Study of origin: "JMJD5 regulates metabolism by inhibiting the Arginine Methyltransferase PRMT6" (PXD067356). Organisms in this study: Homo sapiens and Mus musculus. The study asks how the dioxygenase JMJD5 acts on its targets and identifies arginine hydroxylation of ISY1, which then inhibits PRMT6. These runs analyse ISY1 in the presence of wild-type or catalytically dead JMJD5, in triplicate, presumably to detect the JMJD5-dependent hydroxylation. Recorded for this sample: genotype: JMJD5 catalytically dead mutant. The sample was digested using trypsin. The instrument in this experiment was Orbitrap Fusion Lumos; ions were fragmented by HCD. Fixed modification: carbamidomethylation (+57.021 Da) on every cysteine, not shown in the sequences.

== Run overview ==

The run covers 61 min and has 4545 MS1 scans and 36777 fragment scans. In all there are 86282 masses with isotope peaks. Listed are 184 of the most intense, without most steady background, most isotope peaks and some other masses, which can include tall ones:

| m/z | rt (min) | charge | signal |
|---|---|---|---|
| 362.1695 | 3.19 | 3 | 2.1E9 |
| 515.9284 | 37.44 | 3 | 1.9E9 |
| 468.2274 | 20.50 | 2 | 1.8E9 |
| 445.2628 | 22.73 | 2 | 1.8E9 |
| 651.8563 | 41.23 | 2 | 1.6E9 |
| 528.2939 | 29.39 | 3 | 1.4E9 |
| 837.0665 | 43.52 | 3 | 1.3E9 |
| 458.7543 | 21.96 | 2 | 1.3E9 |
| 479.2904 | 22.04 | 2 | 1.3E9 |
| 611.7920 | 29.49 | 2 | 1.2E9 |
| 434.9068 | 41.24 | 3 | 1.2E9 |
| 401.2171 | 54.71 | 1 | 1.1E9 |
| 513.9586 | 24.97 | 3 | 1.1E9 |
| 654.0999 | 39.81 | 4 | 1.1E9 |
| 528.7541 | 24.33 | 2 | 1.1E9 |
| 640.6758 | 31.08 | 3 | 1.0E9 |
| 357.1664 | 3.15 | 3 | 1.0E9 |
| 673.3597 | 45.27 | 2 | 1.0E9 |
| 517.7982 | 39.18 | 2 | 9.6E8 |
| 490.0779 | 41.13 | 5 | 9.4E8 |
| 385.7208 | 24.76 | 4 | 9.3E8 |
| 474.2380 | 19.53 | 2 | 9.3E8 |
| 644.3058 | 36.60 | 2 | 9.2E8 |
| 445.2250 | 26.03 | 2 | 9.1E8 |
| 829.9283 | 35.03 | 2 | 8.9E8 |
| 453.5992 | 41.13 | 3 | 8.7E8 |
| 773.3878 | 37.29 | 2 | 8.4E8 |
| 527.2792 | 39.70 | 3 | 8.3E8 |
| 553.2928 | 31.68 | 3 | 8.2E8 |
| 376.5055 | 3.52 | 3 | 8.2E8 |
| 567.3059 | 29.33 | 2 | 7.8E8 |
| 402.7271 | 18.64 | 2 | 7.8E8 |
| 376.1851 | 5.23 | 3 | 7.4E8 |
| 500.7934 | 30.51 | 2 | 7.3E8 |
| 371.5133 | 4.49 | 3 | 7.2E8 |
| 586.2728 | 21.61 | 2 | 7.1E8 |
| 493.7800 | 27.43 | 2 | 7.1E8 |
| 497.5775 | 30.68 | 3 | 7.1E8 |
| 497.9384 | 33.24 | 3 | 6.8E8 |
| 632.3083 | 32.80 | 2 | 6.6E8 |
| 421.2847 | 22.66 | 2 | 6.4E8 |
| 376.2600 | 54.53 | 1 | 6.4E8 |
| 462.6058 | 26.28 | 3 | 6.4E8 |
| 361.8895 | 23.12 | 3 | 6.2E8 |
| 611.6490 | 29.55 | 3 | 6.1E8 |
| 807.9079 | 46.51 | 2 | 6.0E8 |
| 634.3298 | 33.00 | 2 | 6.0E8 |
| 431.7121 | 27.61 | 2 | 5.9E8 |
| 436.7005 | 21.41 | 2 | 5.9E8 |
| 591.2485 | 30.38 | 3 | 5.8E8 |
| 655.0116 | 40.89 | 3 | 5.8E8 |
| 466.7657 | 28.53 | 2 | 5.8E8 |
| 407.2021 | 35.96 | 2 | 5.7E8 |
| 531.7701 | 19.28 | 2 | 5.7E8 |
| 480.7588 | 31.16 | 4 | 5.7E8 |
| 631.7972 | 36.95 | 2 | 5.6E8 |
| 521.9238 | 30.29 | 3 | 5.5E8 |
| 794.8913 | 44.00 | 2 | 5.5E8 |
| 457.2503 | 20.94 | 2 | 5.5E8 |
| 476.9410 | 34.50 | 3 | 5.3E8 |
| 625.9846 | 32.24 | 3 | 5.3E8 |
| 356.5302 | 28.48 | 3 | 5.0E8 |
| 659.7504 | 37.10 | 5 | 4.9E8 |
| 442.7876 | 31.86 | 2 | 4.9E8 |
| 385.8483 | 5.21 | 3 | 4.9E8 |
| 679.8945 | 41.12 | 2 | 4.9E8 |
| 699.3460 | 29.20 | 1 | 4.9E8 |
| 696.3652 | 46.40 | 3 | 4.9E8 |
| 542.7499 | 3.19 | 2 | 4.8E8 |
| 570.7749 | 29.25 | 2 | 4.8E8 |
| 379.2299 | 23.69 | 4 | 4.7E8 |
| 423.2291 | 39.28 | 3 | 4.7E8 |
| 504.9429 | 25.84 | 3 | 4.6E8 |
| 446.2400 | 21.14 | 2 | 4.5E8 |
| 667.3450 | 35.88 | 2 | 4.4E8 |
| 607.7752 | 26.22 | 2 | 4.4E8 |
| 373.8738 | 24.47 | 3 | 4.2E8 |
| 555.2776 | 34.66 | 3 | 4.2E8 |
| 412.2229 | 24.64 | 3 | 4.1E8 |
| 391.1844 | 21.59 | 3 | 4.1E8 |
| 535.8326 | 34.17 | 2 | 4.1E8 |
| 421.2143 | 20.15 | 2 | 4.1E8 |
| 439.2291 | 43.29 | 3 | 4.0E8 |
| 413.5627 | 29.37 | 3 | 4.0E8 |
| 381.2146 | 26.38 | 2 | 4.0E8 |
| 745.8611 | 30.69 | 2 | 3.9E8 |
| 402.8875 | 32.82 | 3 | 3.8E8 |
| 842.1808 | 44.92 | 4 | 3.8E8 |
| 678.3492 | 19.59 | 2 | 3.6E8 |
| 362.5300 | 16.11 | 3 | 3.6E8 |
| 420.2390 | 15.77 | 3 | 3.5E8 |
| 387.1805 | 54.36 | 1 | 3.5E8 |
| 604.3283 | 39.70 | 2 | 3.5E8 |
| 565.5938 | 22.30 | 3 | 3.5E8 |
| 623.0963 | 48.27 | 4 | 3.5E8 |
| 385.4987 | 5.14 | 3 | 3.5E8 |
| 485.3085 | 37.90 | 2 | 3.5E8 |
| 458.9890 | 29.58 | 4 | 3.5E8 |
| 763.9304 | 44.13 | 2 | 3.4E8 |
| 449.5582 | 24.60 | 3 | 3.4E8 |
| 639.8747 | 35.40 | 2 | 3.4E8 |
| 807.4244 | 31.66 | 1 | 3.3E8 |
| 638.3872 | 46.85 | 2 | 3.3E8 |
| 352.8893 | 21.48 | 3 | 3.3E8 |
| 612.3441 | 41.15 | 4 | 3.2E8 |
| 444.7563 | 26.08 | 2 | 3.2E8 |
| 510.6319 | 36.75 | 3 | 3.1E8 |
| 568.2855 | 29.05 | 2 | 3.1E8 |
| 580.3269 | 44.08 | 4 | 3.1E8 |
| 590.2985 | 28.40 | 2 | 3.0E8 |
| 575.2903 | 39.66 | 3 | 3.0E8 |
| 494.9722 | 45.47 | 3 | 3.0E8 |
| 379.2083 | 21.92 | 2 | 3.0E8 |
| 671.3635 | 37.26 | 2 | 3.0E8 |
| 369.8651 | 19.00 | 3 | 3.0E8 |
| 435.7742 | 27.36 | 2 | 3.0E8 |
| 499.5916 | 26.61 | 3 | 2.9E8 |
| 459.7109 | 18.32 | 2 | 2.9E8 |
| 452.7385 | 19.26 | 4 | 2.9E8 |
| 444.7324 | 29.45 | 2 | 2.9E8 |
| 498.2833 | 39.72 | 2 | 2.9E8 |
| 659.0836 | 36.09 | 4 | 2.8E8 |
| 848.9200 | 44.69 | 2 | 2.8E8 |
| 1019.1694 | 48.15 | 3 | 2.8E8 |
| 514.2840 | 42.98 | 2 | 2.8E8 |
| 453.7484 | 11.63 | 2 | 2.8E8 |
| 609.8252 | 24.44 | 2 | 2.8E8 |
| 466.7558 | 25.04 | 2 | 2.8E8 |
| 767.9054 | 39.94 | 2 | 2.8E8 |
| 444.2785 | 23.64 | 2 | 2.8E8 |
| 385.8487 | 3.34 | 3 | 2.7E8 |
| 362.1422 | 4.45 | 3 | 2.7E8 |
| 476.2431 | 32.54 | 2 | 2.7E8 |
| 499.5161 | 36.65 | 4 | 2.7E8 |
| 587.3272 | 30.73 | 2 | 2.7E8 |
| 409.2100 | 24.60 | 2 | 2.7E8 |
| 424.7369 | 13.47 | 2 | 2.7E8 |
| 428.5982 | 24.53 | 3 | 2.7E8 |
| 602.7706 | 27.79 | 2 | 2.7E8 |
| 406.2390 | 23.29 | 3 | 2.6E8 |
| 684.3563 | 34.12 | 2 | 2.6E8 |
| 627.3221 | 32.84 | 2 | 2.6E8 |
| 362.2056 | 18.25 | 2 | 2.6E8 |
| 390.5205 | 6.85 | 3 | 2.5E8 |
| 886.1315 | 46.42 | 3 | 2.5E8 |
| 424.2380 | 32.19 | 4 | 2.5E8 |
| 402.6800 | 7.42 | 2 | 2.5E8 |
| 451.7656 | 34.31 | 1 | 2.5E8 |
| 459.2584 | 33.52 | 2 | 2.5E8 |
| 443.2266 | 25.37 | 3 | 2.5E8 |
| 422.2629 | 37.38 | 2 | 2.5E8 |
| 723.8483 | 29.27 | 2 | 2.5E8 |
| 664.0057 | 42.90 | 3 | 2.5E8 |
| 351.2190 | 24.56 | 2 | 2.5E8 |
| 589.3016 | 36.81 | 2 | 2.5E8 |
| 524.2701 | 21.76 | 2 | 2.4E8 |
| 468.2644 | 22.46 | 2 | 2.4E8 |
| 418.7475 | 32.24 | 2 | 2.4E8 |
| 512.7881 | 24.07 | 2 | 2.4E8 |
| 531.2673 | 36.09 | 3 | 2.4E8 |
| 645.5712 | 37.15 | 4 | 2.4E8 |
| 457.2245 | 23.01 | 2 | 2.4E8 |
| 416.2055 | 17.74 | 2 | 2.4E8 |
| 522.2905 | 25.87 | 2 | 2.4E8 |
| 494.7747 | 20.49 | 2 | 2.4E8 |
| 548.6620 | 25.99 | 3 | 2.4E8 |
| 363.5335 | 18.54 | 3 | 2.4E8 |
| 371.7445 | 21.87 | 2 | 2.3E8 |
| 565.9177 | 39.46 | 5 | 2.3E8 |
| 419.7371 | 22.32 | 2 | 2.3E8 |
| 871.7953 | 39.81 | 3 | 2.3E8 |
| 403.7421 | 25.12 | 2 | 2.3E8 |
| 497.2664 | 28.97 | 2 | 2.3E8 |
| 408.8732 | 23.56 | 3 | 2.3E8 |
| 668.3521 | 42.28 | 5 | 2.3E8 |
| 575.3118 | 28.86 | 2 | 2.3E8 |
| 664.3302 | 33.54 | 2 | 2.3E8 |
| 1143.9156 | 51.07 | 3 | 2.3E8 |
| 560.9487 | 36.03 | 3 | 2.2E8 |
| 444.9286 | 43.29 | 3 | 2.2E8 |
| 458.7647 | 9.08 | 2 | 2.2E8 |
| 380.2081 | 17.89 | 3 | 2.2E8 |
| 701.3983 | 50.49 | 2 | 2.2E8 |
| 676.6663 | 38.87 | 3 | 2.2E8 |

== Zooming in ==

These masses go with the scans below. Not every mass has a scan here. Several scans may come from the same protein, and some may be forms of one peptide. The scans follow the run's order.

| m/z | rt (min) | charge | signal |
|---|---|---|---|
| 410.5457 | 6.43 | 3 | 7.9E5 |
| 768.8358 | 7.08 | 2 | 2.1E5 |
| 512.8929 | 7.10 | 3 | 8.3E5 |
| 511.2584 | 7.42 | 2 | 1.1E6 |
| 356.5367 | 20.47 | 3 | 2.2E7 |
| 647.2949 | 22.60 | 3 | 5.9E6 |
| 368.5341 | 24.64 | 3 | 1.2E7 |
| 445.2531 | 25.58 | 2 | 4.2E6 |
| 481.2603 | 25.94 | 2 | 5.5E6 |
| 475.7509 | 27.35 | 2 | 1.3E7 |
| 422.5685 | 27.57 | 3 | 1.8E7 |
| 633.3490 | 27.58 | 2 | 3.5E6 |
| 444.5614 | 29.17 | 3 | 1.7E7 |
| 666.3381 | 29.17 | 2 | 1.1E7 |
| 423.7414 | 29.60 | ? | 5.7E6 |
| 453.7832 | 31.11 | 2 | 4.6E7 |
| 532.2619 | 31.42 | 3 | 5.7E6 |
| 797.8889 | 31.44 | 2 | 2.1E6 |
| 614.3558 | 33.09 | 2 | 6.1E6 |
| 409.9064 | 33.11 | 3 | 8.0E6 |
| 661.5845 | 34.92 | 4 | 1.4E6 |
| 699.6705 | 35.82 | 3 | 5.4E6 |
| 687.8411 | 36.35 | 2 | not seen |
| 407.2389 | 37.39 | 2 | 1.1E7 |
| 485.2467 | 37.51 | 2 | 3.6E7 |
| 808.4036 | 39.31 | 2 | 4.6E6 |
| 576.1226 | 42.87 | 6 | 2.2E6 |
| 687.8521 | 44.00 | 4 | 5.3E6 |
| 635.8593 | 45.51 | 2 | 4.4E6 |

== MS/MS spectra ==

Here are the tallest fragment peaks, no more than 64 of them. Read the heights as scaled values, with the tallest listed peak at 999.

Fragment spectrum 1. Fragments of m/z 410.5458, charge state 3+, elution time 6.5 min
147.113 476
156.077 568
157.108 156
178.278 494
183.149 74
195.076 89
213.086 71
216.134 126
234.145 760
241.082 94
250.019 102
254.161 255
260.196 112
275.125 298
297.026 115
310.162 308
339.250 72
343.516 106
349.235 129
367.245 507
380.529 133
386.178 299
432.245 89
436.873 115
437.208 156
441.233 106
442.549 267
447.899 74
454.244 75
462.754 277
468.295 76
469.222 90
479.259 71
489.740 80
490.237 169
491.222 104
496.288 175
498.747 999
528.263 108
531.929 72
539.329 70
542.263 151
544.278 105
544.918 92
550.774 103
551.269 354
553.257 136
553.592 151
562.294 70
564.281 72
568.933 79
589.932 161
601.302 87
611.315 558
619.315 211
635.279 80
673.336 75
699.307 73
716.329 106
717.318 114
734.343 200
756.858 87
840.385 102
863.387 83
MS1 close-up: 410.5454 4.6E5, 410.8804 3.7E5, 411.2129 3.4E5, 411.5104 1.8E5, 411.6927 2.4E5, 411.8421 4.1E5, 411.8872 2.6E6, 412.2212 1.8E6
Plausible peptides:
* RPLEDGGRDSK 99%
Marked peaks:
m/z 147.113: y1
m/z 216.134: y2-18
m/z 234.145: y2
m/z 254.161: b2
m/z 310.162: y6^2+
m/z 339.250: a3
m/z 349.235: b3-18
m/z 367.245: b3
m/z 386.178: internal DGGR
m/z 441.233: b8^2+
m/z 468.295: a4
m/z 479.259: b4-17
m/z 489.740: b9-18^2+
m/z 490.237: b9-17^2+
m/z 496.288: b4
m/z 498.747: b9^2+
m/z 528.263: y10-18^2+
m/z 542.263: b10^2+
m/z 544.278: y5-18
m/z 562.294: y5
m/z 601.302: y6-18
m/z 611.315: b5
m/z 619.315: y6
m/z 716.329: y7-18
m/z 717.318: y7-17
m/z 734.343: y7
m/z 863.387: y8

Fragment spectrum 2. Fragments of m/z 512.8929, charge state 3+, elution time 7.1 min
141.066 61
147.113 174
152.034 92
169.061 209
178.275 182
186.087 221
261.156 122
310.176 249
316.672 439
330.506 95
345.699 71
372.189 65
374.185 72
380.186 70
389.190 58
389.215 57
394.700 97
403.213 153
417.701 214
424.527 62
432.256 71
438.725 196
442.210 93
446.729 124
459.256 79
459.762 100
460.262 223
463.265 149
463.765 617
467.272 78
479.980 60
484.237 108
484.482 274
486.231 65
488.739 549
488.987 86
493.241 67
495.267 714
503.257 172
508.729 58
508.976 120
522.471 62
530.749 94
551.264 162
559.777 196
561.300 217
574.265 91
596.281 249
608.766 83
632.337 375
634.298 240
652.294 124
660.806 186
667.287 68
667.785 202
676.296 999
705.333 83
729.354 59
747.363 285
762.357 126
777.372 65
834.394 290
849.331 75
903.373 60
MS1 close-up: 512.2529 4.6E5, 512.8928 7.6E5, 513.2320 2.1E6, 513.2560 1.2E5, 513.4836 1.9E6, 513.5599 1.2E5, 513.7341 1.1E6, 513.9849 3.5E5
Plausible peptides:
* GQCGRDTGAMNQGGK 99%
Marked peaks:
m/z 147.113: y1
m/z 169.061: b2-17
m/z 186.087: b2
m/z 261.156: y3
m/z 372.189: y4-17
m/z 389.215: y4
m/z 486.231: y5-17
m/z 503.257: y5
m/z 596.281: y12^2+
m/z 634.298: y6
m/z 667.287: y13-18^2+
m/z 667.785: y13-17^2+
m/z 676.296: y13^2+
m/z 705.333: y7
m/z 762.357: y8
m/z 903.373: b9

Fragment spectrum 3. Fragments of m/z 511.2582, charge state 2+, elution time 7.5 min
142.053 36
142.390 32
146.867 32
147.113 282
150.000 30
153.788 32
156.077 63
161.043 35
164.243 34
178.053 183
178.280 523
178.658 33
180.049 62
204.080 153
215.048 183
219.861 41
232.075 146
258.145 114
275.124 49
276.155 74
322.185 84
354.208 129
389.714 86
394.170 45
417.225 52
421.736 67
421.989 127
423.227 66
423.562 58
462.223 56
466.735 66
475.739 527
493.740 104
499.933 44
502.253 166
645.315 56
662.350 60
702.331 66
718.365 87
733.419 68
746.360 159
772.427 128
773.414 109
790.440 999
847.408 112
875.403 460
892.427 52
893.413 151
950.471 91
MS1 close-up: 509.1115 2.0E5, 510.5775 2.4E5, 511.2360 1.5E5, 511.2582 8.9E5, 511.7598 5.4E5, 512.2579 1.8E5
Plausible peptides:
* ACGSRLTEK 99%
Marked peaks:
m/z 147.113: y1
m/z 204.080: a2
m/z 232.075: b2
m/z 258.145: y2-18
m/z 276.155: y2
m/z 466.735: y8-18^2+
m/z 475.739: y8^2+
m/z 502.253: precursor-18^2+
m/z 645.315: b6
m/z 718.365: a7
m/z 733.419: y6
m/z 746.360: b7
m/z 772.427: y7-18
m/z 773.414: y7-17
m/z 790.440: y7
m/z 847.408: a8
m/z 875.403: b8
m/z 950.471: y8

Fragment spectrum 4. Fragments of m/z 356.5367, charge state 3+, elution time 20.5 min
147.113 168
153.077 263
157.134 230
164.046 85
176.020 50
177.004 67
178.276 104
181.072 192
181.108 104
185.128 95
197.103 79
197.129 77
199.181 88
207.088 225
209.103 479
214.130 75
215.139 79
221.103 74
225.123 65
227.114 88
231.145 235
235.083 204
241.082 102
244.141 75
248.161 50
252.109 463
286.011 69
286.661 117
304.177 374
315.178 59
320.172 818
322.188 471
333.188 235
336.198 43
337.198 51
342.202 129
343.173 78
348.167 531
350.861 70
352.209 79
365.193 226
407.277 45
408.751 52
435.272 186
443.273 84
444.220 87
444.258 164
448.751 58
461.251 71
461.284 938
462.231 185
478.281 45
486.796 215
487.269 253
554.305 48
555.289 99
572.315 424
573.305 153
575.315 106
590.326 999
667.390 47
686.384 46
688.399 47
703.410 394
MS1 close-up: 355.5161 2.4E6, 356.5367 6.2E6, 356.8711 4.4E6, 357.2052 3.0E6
Plausible peptides:
* (carb)-HALLEGRTK 85%
Marked peaks:
m/z 147.113: y1
m/z 153.077: a1
m/z 157.134: internal AL-28
m/z 181.072: b1
m/z 185.128: internal AL
m/z 214.130: internal GR
m/z 231.145: y4^2+
m/z 248.161: y2
m/z 252.109: b2
m/z 286.661: y5-18^2+
m/z 315.178: internal GRT
m/z 337.198: a3
m/z 343.173: internal EGR
m/z 350.861: precursor-17^3+
m/z 352.209: y6^2+
m/z 365.193: b3
m/z 408.751: y7^2+
m/z 443.273: y4-18
m/z 444.220: internal EGRT
m/z 444.258: y4-17
m/z 461.251: b8^2+
m/z 461.284: y4
m/z 478.281: b4
m/z 572.315: y5-18
m/z 573.305: y5-17
m/z 590.326: y5
m/z 686.384: y6-17
m/z 703.410: y6

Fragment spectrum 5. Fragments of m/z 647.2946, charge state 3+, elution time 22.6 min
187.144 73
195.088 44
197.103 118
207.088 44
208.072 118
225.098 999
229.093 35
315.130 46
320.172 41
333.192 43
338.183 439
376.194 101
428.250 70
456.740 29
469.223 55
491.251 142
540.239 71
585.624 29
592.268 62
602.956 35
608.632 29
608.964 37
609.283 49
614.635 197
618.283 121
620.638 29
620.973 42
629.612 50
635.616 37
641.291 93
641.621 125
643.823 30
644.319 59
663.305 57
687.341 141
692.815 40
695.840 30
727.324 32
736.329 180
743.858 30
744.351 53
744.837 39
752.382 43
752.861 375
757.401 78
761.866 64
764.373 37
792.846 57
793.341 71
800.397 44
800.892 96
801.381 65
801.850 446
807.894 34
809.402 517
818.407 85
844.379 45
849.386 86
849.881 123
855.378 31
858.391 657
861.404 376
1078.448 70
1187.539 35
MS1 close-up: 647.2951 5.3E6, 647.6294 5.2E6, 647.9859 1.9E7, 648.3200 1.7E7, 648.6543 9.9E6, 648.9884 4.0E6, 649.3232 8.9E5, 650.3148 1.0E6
Plausible peptides:
* SHLMSTVRS(ph)PTASESRN 98%
Marked peaks:
m/z 197.103: a2
m/z 207.088: b2-18
m/z 225.098: b2
m/z 320.172: b3-18
m/z 338.183: b3
m/z 376.194: y3
m/z 456.740: b8^2+
m/z 469.223: b4
m/z 491.251: b9-98^2+
m/z 540.239: b9^2+
m/z 592.268: y5
m/z 614.635: precursor-98^3+
m/z 618.283: y16^3+
m/z 641.291: precursor-18^3+
m/z 641.621: precursor-17^3+
m/z 643.823: y12-98^2+
m/z 663.305: y6
m/z 687.341: y13-98^2+
m/z 692.815: y12^2+
m/z 727.324: y13-18^2+
m/z 736.329: y13^2+
m/z 752.861: y14-98^2+
m/z 792.846: y14-18^2+
m/z 793.341: y14-17^2+
m/z 801.850: y14^2+
m/z 809.402: y15-98^2+
m/z 844.379: y8-17
m/z 849.386: y15-18^2+
m/z 849.881: y15-17^2+
m/z 858.391: y15^2+
m/z 861.404: y8

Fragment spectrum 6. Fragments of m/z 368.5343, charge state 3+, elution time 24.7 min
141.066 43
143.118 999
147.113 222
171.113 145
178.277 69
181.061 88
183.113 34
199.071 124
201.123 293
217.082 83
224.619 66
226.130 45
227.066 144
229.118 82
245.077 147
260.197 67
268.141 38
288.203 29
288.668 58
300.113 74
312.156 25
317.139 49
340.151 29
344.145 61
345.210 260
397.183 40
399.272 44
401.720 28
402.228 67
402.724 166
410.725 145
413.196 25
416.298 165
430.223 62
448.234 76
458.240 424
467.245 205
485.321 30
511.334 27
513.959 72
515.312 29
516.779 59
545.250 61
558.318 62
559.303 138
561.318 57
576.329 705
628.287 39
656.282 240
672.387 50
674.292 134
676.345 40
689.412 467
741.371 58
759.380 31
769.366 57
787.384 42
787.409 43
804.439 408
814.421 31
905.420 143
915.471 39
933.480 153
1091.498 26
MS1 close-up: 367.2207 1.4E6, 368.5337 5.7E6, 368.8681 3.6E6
Plausible peptides:
* AVEDLCRIK 99%
Marked peaks:
m/z 143.118: a2
m/z 147.113: y1
m/z 171.113: b2
m/z 201.123: internal VE-28
m/z 217.082: internal ED-28
m/z 227.066: internal ED-18
m/z 229.118: internal VE
m/z 245.077: internal ED
m/z 260.197: y2
m/z 288.668: y4^2+
m/z 317.139: internal CR
m/z 344.145: internal VED
m/z 345.210: y5^2+
m/z 399.272: y3-17
m/z 402.724: y6^2+
m/z 416.298: y3
m/z 430.223: internal LCR
m/z 458.240: y7-18^2+
m/z 467.245: y7^2+
m/z 516.779: y8^2+
m/z 545.250: internal DLCR
m/z 558.318: y4-18
m/z 559.303: y4-17
m/z 576.329: y4
m/z 672.387: y5-17
m/z 689.412: y5
m/z 787.409: y6-17
m/z 804.439: y6
m/z 915.471: y7-18
m/z 933.480: y7

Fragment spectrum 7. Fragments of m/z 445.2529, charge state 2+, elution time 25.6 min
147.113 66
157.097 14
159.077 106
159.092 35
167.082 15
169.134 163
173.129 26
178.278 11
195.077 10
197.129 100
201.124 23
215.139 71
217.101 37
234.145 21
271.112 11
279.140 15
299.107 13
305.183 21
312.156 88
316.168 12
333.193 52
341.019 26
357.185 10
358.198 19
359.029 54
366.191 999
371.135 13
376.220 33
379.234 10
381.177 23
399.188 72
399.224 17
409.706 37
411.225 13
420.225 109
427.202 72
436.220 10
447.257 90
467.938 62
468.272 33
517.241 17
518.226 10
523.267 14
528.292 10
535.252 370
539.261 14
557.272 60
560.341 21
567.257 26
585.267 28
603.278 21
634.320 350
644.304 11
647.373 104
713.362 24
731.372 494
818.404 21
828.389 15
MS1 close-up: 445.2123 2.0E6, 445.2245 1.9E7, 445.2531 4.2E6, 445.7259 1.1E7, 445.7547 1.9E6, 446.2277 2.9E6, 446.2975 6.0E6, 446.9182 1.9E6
Plausible peptides:
* EISLAAASK 90%
Marked peaks:
m/z 147.113: y1
m/z 215.139: a2
m/z 234.145: y2
m/z 305.183: y3
m/z 312.156: b3-18
m/z 376.220: y4
m/z 447.257: y5
m/z 560.341: y6
m/z 647.373: y7

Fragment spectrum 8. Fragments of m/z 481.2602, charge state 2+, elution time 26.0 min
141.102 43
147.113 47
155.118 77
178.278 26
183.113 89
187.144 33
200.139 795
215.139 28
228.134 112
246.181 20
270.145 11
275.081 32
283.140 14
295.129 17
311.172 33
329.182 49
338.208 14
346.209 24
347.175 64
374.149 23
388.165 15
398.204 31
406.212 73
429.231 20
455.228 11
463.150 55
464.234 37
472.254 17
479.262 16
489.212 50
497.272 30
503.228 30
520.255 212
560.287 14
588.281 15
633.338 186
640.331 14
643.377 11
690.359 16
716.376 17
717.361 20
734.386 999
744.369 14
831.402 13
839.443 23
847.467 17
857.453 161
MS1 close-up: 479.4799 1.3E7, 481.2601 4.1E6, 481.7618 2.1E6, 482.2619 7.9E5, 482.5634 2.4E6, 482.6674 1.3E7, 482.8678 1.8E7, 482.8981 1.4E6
Plausible peptides:
* NITINCVK 99%
Marked peaks:
m/z 147.113: y1
m/z 187.144: internal IT-28
m/z 200.139: a2
m/z 215.139: internal IT
m/z 228.134: b2
m/z 246.181: y2
m/z 275.081: internal NC
m/z 311.172: b3-18
m/z 329.182: b3
m/z 374.149: internal NCV
m/z 388.165: internal INC
m/z 406.212: y3
m/z 472.254: precursor-18^2+
m/z 489.212: internal TINC
m/z 503.228: y4-17
m/z 520.255: y4
m/z 633.338: y5
m/z 716.376: y6-18
m/z 717.361: y6-17
m/z 734.386: y6
m/z 847.467: y7

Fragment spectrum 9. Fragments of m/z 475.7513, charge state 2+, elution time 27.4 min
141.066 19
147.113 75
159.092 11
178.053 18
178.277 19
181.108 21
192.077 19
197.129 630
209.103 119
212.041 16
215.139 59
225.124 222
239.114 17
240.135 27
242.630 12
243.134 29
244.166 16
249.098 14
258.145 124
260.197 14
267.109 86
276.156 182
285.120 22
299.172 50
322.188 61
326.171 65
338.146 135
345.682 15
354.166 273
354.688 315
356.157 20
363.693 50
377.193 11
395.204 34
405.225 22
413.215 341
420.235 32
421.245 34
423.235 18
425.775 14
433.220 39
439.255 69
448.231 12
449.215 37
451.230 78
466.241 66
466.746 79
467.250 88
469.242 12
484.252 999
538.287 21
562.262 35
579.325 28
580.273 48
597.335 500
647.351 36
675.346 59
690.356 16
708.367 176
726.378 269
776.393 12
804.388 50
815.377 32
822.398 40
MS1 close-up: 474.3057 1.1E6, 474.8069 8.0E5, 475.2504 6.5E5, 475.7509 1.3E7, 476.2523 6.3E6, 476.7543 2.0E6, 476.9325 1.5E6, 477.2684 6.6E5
Plausible peptides:
* (pyro)-QLEIAHEK 99%
Marked peaks:
m/z 147.113: y1
m/z 181.108: internal AH-28
m/z 197.129: a2
m/z 209.103: internal AH
m/z 215.139: internal LE-28
m/z 225.124: b2
m/z 239.114: internal HE-28
m/z 242.630: y4^2+
m/z 243.134: internal LE
m/z 249.098: internal HE-18
m/z 258.145: y2-18
m/z 267.109: internal HE
m/z 276.156: y2
m/z 299.172: y5^2+
m/z 322.188: internal IAH
m/z 326.171: a3
m/z 338.146: internal AHE
m/z 354.166: b3
m/z 354.688: y6-18^2+
m/z 363.693: y6^2+
m/z 395.204: y3-18
m/z 413.215: y3
m/z 420.235: y7^2+
m/z 439.255: a4
m/z 451.230: internal EIAH
m/z 466.241: y4-18
m/z 466.746: precursor-18^2+
m/z 467.250: b4
m/z 484.252: y4
m/z 538.287: b5
m/z 579.325: y5-18
m/z 597.335: y5
m/z 647.351: a6
m/z 675.346: b6
m/z 708.367: y6-18
m/z 726.378: y6
m/z 776.393: a7
m/z 804.388: b7

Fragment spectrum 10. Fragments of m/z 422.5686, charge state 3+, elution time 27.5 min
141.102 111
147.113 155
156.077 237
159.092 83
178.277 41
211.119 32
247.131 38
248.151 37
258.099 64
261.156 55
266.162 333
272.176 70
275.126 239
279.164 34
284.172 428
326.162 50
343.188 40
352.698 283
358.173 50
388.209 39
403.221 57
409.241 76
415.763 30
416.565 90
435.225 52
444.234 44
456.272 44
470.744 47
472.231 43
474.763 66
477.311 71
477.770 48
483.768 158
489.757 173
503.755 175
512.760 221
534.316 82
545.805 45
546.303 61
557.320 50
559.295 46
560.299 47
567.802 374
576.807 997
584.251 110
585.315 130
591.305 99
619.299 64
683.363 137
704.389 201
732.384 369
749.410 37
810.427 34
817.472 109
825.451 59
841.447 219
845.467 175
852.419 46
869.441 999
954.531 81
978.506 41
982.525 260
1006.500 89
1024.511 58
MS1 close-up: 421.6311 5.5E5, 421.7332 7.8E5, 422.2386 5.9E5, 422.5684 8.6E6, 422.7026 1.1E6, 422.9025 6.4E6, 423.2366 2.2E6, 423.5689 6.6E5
Plausible peptides:
* LWREFLHHK 99%
Marked peaks:
m/z 147.113: y1
m/z 159.092: imm. W
m/z 211.119: y3^2+
m/z 247.131: internal HH-28
m/z 266.162: y2-18
m/z 272.176: a2
m/z 275.126: internal HH
m/z 284.172: y2
m/z 343.188: internal WR
m/z 388.209: internal LHH
m/z 403.221: y3-18
m/z 416.565: precursor-18^3+
m/z 456.272: b3
m/z 472.231: internal WRE
m/z 474.763: y7-18^2+
m/z 483.768: y7^2+
m/z 534.316: y4
m/z 546.303: internal REFL
m/z 557.320: a4
m/z 560.299: b8^2+
m/z 567.802: y8-18^2+
m/z 576.807: y8^2+
m/z 585.315: b4
m/z 619.299: internal WREF
m/z 704.389: a5
m/z 732.384: b5
m/z 810.427: y6
m/z 817.472: a6
m/z 845.467: b6
m/z 954.531: a7
m/z 982.525: b7

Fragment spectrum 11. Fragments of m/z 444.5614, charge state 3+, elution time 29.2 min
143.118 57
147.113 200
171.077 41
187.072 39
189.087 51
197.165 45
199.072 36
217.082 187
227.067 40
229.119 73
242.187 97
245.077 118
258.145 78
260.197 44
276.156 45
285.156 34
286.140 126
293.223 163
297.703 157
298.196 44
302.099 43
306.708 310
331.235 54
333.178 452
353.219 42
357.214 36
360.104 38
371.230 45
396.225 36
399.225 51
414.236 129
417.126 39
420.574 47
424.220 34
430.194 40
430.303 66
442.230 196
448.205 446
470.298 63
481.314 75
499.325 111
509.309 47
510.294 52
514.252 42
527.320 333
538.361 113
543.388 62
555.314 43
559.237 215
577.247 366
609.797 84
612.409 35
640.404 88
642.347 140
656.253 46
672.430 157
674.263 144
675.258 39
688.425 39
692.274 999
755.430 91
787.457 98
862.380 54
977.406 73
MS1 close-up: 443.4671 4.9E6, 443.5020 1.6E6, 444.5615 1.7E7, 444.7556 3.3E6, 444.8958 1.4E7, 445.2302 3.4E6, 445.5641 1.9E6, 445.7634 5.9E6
Plausible peptides:
* LKLDGLDEDGEK 99%
Marked peaks:
m/z 147.113: y1
m/z 187.072: internal GE
m/z 217.082: internal DE-28
m/z 227.067: internal DE-18
m/z 229.119: internal LD
m/z 242.187: b2
m/z 245.077: internal DE
m/z 258.145: y2-18
m/z 276.156: y2
m/z 286.140: internal LDG
m/z 302.099: internal EDG
m/z 333.178: y3
m/z 357.214: internal KLD
m/z 360.104: internal DED
m/z 399.225: internal LDGL
m/z 414.236: internal KLDG
m/z 417.126: internal DEDG
m/z 430.194: y4-18
m/z 448.205: y4
m/z 470.298: b4
m/z 499.325: a5
m/z 509.309: b5-18
m/z 510.294: b5-17
m/z 527.320: b5
m/z 559.237: y5-18
m/z 577.247: y5
m/z 609.797: y11^2+
m/z 612.409: a6
m/z 640.404: b6
m/z 674.263: y6-18
m/z 692.274: y6
m/z 755.430: b7
m/z 862.380: y8
m/z 977.406: y9

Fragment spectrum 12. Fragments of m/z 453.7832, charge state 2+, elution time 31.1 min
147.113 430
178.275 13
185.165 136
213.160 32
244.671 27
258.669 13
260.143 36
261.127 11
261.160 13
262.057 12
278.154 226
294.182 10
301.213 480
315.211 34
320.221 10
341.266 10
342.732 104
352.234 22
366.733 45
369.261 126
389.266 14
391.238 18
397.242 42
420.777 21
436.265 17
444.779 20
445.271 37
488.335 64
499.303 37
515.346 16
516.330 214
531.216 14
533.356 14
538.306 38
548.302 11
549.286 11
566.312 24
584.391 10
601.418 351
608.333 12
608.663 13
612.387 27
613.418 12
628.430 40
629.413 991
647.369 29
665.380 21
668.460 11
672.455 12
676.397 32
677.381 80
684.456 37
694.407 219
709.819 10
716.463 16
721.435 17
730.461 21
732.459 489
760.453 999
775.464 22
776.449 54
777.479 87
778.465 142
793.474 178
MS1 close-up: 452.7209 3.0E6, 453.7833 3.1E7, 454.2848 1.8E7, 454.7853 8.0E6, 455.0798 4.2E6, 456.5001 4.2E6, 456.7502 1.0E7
Plausible peptides:
* LVRFLMK 99%
Marked peaks:
m/z 147.113: y1
m/z 185.165: a2
m/z 213.160: b2
m/z 258.669: b4^2+
m/z 260.143: y2-18
m/z 261.127: y2-17
m/z 261.160: internal FL
m/z 278.154: y2
m/z 315.211: b5^2+
m/z 341.266: a3
m/z 352.234: b3-17
m/z 369.261: b3
m/z 391.238: y3
m/z 397.242: y6^2+
m/z 444.779: precursor-18^2+
m/z 445.271: precursor-17^2+
m/z 488.335: a4
m/z 499.303: b4-17
m/z 516.330: b4
m/z 538.306: y4
m/z 548.302: internal RFLM
m/z 601.418: a5
m/z 612.387: b5-17
m/z 629.413: b5
m/z 677.381: y5-17
m/z 694.407: y5
m/z 732.459: a6
m/z 760.453: b6
m/z 776.449: y6-17
m/z 793.474: y6

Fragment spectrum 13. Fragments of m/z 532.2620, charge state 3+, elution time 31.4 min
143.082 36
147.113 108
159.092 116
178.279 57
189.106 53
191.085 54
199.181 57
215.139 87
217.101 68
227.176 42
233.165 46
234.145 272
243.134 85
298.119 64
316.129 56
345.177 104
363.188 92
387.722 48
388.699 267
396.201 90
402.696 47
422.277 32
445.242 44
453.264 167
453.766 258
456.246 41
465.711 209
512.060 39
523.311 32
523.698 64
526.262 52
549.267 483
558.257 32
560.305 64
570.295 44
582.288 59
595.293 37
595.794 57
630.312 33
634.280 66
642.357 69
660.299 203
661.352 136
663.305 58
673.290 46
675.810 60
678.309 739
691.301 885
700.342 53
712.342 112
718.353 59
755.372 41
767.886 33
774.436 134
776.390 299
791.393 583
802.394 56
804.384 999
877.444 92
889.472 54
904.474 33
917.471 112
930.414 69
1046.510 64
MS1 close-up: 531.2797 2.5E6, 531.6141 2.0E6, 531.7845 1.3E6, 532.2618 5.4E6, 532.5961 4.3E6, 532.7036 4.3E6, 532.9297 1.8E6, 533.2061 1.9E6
Plausible peptides:
* SERSSSGLLEWESK 99%
Marked peaks:
m/z 147.113: y1
m/z 159.092: imm. W
m/z 199.181: internal LL-28
m/z 215.139: internal LE-28
m/z 227.176: internal LL
m/z 234.145: y2
m/z 243.134: internal LE
m/z 298.119: internal EW-18
m/z 316.129: internal EW
m/z 345.177: y3-18
m/z 363.188: y3
m/z 396.201: y6^2+
m/z 402.696: b8^2+
m/z 526.262: precursor-18^3+
m/z 549.267: y4
m/z 558.257: internal LEWE
m/z 634.280: b6
m/z 660.299: y5-18
m/z 663.305: a7
m/z 673.290: b7-18
m/z 678.309: y5
m/z 691.301: b7
m/z 776.390: a8
m/z 791.393: y6
m/z 804.384: b8
m/z 889.472: a9
m/z 904.474: y7
m/z 917.471: b9
m/z 1046.510: b10

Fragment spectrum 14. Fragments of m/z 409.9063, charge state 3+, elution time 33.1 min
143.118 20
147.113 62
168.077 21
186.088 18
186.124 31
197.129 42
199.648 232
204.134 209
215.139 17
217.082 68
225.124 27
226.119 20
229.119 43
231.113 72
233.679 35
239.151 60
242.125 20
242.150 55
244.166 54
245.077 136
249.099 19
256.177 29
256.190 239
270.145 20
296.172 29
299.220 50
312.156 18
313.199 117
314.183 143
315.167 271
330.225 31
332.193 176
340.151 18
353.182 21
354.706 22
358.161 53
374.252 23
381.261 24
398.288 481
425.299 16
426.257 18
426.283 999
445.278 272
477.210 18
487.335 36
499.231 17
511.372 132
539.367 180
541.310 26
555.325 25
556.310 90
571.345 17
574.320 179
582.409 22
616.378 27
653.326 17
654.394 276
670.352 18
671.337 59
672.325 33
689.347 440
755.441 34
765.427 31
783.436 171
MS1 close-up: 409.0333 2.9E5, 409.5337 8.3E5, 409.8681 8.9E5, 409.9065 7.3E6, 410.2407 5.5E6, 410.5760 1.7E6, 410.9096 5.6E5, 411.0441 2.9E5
Plausible peptides:
* VRGIIDELQGK 99%
Marked peaks:
m/z 147.113: y1
m/z 186.088: internal QG
m/z 186.124: y2-18
m/z 204.134: y2
m/z 217.082: internal DE-28
m/z 229.119: internal ID
m/z 239.151: b2-17
m/z 242.150: internal LQ
m/z 245.077: internal DE
m/z 256.177: b2
m/z 296.172: b3-17
m/z 313.199: b3
m/z 314.183: y3-18
m/z 315.167: y3-17
m/z 332.193: y3
m/z 340.151: internal IDE-18
m/z 358.161: internal IDE
m/z 398.288: a4
m/z 426.283: b4
m/z 445.278: y4
m/z 511.372: a5
m/z 539.367: b5
m/z 556.310: y5-18
m/z 574.320: y5
m/z 654.394: b6
m/z 671.337: y6-18
m/z 672.325: y6-17
m/z 689.347: y6
m/z 755.441: a7
m/z 765.427: b7-18
m/z 783.436: b7

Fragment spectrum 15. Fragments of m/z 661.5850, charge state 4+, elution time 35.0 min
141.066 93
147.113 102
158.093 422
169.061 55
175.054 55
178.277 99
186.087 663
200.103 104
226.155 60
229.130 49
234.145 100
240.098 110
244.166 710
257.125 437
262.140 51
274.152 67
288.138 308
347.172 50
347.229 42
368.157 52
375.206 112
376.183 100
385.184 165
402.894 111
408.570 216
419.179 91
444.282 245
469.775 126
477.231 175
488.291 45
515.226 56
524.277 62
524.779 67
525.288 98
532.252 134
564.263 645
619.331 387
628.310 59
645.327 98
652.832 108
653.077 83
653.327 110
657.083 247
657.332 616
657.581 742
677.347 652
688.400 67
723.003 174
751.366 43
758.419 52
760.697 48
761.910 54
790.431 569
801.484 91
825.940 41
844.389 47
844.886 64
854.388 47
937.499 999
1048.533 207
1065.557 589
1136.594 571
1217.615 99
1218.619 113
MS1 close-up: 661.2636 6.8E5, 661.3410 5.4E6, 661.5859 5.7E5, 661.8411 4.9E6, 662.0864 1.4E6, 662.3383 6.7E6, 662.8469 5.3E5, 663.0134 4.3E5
Plausible peptides:
* QSDHQFLHQSNVFHHINNILSK 90%
Marked peaks:
m/z 147.113: y1
m/z 234.145: y2
m/z 347.229: y3
m/z 469.775: y8^2+
m/z 657.083: precursor-18^4+
m/z 657.332: precursor-17^4+
m/z 657.581: precursor-17^4+ 13C
m/z 688.400: y6
m/z 761.910: y13^2+
m/z 801.484: y7
m/z 825.940: y14^2+
m/z 844.389: b14-18^2+
m/z 844.886: b14-17^2+
Likely also present: NAAQFLLSTNDK/2 at m/z 661.34, with b2 186.087, b3 257.125, y2 262.140, y3 376.183, b4 385.184, y4 477.231, b5 532.252, y5 564.263, y6 677.347, b7 758.419, y7 790.431, y8 937.499, y9 1065.557, y10 1136.594

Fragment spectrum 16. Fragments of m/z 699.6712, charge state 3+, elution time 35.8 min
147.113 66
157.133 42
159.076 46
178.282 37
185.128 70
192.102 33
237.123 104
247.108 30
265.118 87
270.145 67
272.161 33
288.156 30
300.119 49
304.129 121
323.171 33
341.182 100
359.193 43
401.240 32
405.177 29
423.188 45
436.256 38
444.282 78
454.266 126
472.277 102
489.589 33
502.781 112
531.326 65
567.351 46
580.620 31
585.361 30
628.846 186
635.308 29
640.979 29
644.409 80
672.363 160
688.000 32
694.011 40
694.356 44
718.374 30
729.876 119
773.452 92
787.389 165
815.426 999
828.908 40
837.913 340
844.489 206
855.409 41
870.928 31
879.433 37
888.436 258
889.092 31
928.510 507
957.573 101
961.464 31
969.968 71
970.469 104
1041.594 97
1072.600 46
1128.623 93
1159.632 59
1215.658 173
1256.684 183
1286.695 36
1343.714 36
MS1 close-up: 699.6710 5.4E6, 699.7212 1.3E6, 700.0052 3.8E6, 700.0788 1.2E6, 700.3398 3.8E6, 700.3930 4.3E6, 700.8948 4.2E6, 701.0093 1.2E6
Plausible peptides:
* GTYTTDDSPSDIAEIRLDK 99%
Marked peaks:
m/z 147.113: y1
m/z 159.076: b2
m/z 237.123: internal TY-28
m/z 247.108: internal TY-18
m/z 265.118: internal TY
m/z 300.119: internal DSP
m/z 304.129: b3-18
m/z 405.177: b4-18
m/z 423.188: b4
m/z 531.326: y4
m/z 628.846: y11^2+
m/z 644.409: y5
m/z 672.363: y12^2+
m/z 729.876: y13^2+
m/z 773.452: y6
m/z 787.389: y14^2+
m/z 828.908: y15-18^2+
m/z 837.913: y15^2+
m/z 844.489: y7
m/z 879.433: y16-18^2+
m/z 888.436: y16^2+
m/z 957.573: y8
m/z 969.968: y17^2+
m/z 970.469: y17^2+ 13C
m/z 1072.600: y9
m/z 1159.632: y10
m/z 1256.684: y11
m/z 1343.714: y12
Likely also present: LASSILPNGAESLK/2 at m/z 700.39, with b2 185.128, b3 272.161, b4 359.193, b5 472.277, b6 585.361, y7 718.374, y8 815.426, y9 928.510, y10 1041.594, y11 1128.623, y12 1215.658, y13 1286.695

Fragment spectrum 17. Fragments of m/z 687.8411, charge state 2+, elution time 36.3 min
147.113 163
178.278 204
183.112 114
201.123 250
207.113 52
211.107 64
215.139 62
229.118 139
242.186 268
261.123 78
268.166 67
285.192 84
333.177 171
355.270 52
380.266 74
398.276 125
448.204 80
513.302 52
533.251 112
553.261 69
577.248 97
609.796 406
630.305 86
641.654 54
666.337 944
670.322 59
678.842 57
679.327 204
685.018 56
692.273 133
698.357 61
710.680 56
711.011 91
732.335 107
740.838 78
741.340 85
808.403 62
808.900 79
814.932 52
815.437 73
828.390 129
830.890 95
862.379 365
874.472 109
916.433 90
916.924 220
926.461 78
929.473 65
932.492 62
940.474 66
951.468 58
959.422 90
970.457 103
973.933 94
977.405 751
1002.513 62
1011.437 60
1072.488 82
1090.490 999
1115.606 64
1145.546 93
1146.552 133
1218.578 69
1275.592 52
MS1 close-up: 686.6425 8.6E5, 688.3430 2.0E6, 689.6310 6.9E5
Against scan 11, the neutral mass is about 43.01 Da heavier. Shared peaks include scan 11's y1, y3, y4, y5, y6, y8, y9 and y11^2+. Shifted by that mass: scan 11's b2 to 285.192, b4 to 513.302.
Plausible peptides:
* (carb)-LKLDGLDEDGEK 85%
Marked peaks:
m/z 147.113: y1
m/z 201.123: internal LD-28
m/z 229.118: internal LD
m/z 242.186: internal KL
m/z 268.166: b2-17
m/z 285.192: b2
m/z 333.177: y3
m/z 380.266: b3-18
m/z 398.276: b3
m/z 448.204: y4
m/z 513.302: b4
m/z 577.248: y5
m/z 609.796: y11^2+
m/z 678.842: precursor-18^2+
m/z 679.327: precursor-17^2+
m/z 692.273: y6
m/z 862.379: y8
m/z 977.405: y9
m/z 1072.488: y10-18
m/z 1090.490: y10
m/z 1218.578: y11

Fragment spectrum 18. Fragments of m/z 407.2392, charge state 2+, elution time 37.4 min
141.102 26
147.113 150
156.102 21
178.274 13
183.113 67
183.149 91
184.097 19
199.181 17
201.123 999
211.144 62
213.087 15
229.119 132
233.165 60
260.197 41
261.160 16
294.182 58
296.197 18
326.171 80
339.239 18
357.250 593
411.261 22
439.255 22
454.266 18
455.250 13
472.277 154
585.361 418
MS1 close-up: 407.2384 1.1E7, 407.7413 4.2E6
Plausible peptides:
* DLLDPIK 99%
Marked peaks:
m/z 147.113: y1
m/z 183.149: internal PI-28
m/z 201.123: a2
m/z 211.144: internal PI
m/z 213.087: internal DP
m/z 229.119: b2
m/z 260.197: y2
m/z 326.171: internal LDP
m/z 339.239: y3-18
m/z 357.250: y3
m/z 439.255: internal LLDP
m/z 454.266: y4-18
m/z 455.250: y4-17
m/z 472.277: y4
m/z 585.361: y5

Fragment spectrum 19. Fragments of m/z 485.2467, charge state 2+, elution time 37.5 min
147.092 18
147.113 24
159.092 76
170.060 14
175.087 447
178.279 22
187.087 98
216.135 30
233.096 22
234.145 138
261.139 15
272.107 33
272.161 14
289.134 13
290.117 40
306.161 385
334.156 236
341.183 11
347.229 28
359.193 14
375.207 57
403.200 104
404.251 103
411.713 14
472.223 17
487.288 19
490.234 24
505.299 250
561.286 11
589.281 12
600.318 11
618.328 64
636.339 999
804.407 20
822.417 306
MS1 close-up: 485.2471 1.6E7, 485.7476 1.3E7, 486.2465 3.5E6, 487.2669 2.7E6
Plausible peptides:
* FWMTGLSK 99%
Marked peaks:
m/z 147.113: y1
m/z 159.092: imm. W
m/z 216.135: y2-18
m/z 233.096: internal MT
m/z 234.145: y2
m/z 272.107: internal MTG-18
m/z 272.161: internal TGL
m/z 290.117: internal MTG
m/z 306.161: a2
m/z 334.156: b2
m/z 347.229: y3
m/z 359.193: internal TGLS
m/z 403.200: y7-17^2+
m/z 404.251: y4
m/z 411.713: y7^2+
m/z 487.288: y5-18
m/z 505.299: y5
m/z 618.328: y6-18
m/z 636.339: y6
m/z 804.407: y7-18
m/z 822.417: y7

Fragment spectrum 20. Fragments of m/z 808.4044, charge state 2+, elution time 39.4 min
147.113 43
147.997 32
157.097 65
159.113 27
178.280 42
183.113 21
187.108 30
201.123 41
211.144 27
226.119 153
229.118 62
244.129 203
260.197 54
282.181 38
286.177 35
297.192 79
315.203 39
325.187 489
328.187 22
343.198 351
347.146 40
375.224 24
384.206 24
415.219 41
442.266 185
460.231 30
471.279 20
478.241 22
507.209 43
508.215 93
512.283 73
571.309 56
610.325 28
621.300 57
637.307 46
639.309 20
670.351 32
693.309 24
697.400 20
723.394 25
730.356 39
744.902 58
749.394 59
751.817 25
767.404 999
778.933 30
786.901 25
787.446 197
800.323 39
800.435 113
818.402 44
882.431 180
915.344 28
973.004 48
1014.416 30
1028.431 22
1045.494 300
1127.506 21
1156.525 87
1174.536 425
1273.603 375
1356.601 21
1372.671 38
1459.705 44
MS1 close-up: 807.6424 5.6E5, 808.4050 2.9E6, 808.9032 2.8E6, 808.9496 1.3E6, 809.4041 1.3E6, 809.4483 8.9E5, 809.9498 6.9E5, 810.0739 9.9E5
Plausible peptides: no confident match

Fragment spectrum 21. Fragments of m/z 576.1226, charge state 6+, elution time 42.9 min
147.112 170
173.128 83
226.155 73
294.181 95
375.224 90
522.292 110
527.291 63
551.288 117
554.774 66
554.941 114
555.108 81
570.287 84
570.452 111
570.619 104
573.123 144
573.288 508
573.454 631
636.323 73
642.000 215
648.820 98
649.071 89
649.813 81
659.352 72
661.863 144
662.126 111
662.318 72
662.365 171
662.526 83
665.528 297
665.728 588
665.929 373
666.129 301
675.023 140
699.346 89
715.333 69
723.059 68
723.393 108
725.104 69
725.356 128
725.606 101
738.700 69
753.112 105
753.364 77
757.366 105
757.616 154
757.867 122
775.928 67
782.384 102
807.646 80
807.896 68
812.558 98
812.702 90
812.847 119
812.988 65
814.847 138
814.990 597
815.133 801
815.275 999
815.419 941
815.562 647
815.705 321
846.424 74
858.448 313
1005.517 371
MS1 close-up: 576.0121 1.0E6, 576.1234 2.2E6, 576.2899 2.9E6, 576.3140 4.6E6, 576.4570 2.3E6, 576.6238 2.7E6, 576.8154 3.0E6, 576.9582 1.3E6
Plausible peptides:
* KPTVEGFTHDWMVFVRGPEHSNIQHFVEK 90%
Marked peaks:
m/z 147.112: y1
m/z 226.155: b2
m/z 375.224: y3
m/z 522.292: y4
m/z 551.288: y9^2+
m/z 554.774: y28^6+
m/z 554.941: y28^6+ 13C
m/z 555.108: y28^6+ 13C2
m/z 573.123: precursor-18^6+
m/z 573.288: precursor-17^6+
m/z 573.454: precursor-17^6+ 13C
m/z 642.000: y16^3+
m/z 649.813: b11^2+
m/z 659.352: y5
m/z 675.023: y17^3+
m/z 715.333: b12^2+
m/z 738.700: b19^3+

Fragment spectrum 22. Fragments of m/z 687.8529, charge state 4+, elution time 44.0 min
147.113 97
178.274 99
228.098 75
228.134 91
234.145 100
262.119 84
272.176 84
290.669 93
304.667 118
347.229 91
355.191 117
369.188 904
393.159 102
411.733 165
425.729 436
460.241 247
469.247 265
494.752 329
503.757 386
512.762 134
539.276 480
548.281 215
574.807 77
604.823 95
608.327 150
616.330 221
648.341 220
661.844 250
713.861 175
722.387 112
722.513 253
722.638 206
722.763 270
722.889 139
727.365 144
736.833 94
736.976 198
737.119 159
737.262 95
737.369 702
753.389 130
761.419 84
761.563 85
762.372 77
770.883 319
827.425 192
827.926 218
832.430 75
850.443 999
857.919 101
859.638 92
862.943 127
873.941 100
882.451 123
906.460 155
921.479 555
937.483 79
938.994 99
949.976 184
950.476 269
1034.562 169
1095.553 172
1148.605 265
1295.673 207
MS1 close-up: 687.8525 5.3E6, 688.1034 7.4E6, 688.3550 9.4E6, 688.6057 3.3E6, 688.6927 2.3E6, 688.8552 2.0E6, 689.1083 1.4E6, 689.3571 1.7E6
Plausible peptides:
* NRHSLEISSALNMFNIAPHGPDISK 99%
Marked peaks:
m/z 147.113: y1
m/z 228.134: internal LN
m/z 234.145: y2
m/z 262.119: internal FN
m/z 304.667: b5^2+
m/z 347.229: y3
m/z 369.188: b6^2+
m/z 393.159: internal NMF
m/z 425.729: b7^2+
m/z 460.241: b8-18^2+
m/z 469.247: b8^2+
m/z 503.757: b9-18^2+
m/z 512.762: b9^2+
m/z 539.276: b10-18^2+
m/z 548.281: b10^2+
m/z 574.807: y11^2+
m/z 604.823: b11^2+
m/z 608.327: b5
m/z 616.330: y6
m/z 648.341: y12^2+
m/z 661.844: b12^2+
m/z 713.861: y13^2+
m/z 727.365: b13^2+
m/z 737.369: b6
m/z 753.389: y7
m/z 762.372: y14-17^2+
m/z 770.883: y14^2+
m/z 827.425: y15^2+
m/z 827.926: y15^2+ 13C
m/z 857.919: b15^2+
m/z 862.943: y16^2+
m/z 906.460: y17^2+
m/z 921.479: y9
m/z 937.483: b8
m/z 949.976: b17^2+
m/z 950.476: b17^2+ 13C
m/z 1034.562: y10
m/z 1095.553: b10
m/z 1148.605: y11
m/z 1295.673: y12

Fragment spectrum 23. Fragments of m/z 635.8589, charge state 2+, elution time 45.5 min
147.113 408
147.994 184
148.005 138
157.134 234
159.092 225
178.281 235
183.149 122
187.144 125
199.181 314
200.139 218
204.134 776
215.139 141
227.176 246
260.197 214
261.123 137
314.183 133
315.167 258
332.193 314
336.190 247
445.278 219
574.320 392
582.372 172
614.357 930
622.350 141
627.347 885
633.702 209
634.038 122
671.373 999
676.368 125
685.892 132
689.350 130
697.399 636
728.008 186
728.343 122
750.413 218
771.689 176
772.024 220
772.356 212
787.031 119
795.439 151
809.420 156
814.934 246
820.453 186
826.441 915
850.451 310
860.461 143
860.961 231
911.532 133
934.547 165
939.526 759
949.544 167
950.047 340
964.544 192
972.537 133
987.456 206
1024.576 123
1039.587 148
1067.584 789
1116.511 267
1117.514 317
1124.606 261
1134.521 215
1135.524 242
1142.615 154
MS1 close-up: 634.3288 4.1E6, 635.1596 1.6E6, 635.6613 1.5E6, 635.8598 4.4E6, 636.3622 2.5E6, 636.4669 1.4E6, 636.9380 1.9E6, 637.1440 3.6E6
Compared with scan 14, this peptide measures about 43.01 Da heavier. Shared peaks include that scan's y1, y2, y3, y4, y5 and y6. Moved by the same mass: that scan's b5 to 582.372, b6 to 697.399, b7 to 826.441.
Plausible peptides:
* (carb)-VRGIIDELQGK 80%
Marked peaks:
m/z 147.113: y1
m/z 199.181: internal II-28
m/z 204.134: y2
m/z 227.176: internal II
m/z 314.183: y3-18
m/z 315.167: y3-17
m/z 332.193: y3
m/z 445.278: y4
m/z 574.320: y5
m/z 582.372: b5
m/z 627.347: precursor-17^2+
m/z 689.350: y6
m/z 697.399: b6
m/z 809.420: b7-17
m/z 826.441: b7
m/z 911.532: a8
m/z 939.526: b8
m/z 972.537: y9
m/z 1039.587: a9
m/z 1067.584: b9
m/z 1124.606: b10

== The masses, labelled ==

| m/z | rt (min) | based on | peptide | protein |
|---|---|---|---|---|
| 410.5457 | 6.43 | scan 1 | RPLEDGGRDSK | GTF2IRD1 |
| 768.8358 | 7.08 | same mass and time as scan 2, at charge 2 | GQCGRDTGAMNQGGK | MYCBP2 |
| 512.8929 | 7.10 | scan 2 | GQCGRDTGAMNQGGK | MYCBP2 |
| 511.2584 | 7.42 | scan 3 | ACGSRLTEK | FLCN |
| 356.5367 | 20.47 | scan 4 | (carb)-HALLEGRTK | LRPAP1 |
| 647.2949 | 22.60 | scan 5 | SHLMSTVRS(ph)PTASESRN | FLCN |
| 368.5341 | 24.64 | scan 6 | AVEDLCRIK | MYCBP2 |
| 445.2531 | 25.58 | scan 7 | EISLAAASK | MYCBP2 |
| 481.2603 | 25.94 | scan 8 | NITINCVK | MYCBP2 |
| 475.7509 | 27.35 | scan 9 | (pyro)-QLEIAHEK | LRPAP1 |
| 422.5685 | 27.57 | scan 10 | LWREFLHHK | LRPAP1 |
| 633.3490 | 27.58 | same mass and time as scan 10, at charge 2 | LWREFLHHK | LRPAP1 |
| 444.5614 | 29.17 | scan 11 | LKLDGLDEDGEK | LRPAP1 |
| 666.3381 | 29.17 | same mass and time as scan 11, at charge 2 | LKLDGLDEDGEK | LRPAP1 |
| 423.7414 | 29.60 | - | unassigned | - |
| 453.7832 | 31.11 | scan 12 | LVRFLMK | SNRPD1 |
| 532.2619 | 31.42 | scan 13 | SERSSSGLLEWESK | HNRNPL |
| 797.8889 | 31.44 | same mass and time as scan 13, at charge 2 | SERSSSGLLEWESK | HNRNPL |
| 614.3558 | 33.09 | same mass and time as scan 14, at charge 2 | VRGIIDELQGK | FLCN |
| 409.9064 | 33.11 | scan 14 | VRGIIDELQGK | FLCN |
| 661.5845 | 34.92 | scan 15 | QSDHQFLHQSNVFHHINNILSK | MYCBP2 |
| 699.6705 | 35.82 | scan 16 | GTYTTDDSPSDIAEIRLDK | MYCBP2 |
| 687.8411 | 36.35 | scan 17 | (carb)-LKLDGLDEDGEK | LRPAP1 |
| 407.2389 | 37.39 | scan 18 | DLLDPIK | MYCBP2 |
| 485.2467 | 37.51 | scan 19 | FWMTGLSK | FLCN |
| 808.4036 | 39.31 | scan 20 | unassigned | - |
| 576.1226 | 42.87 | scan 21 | KPTVEGFTHDWMVFVRGPEHSNIQHFVEK | MLLT3 |
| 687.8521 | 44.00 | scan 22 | NRHSLEISSALNMFNIAPHGPDISK | MYCBP2 |
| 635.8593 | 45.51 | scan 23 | (carb)-VRGIIDELQGK (uncertain) | FLCN, if the peptide is right |

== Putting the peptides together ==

- Scans 2, 6, 7, 8, 15, 16, 18 and 22: 8 peptides of E3 ubiquitin-protein ligase MYCBP2 (MYCBP2, O75592). These scans cover residues 165-173, 711-725, 1801-1819, 3087-3111, 3687-3708, 3781-3788, 3819-3827 and 4489-4495 of its 4678 residues.
- Scans 3, 5, 14 and 19: 4 peptides of Folliculin (FLCN, Q8NFG4). These scans cover residues 193-203, 264-272, 552-559 and 563-579 of its 579 residues. Scan 23 may belong here too.
- Scans 4, 9, 10, 11 and 17: 4 peptides of Alpha-2-macroglobulin receptor-associated protein (LRPAP1, P30533). These scans cover residues 96-107, 172-180, 297-304 and 324-332 of its 357 residues.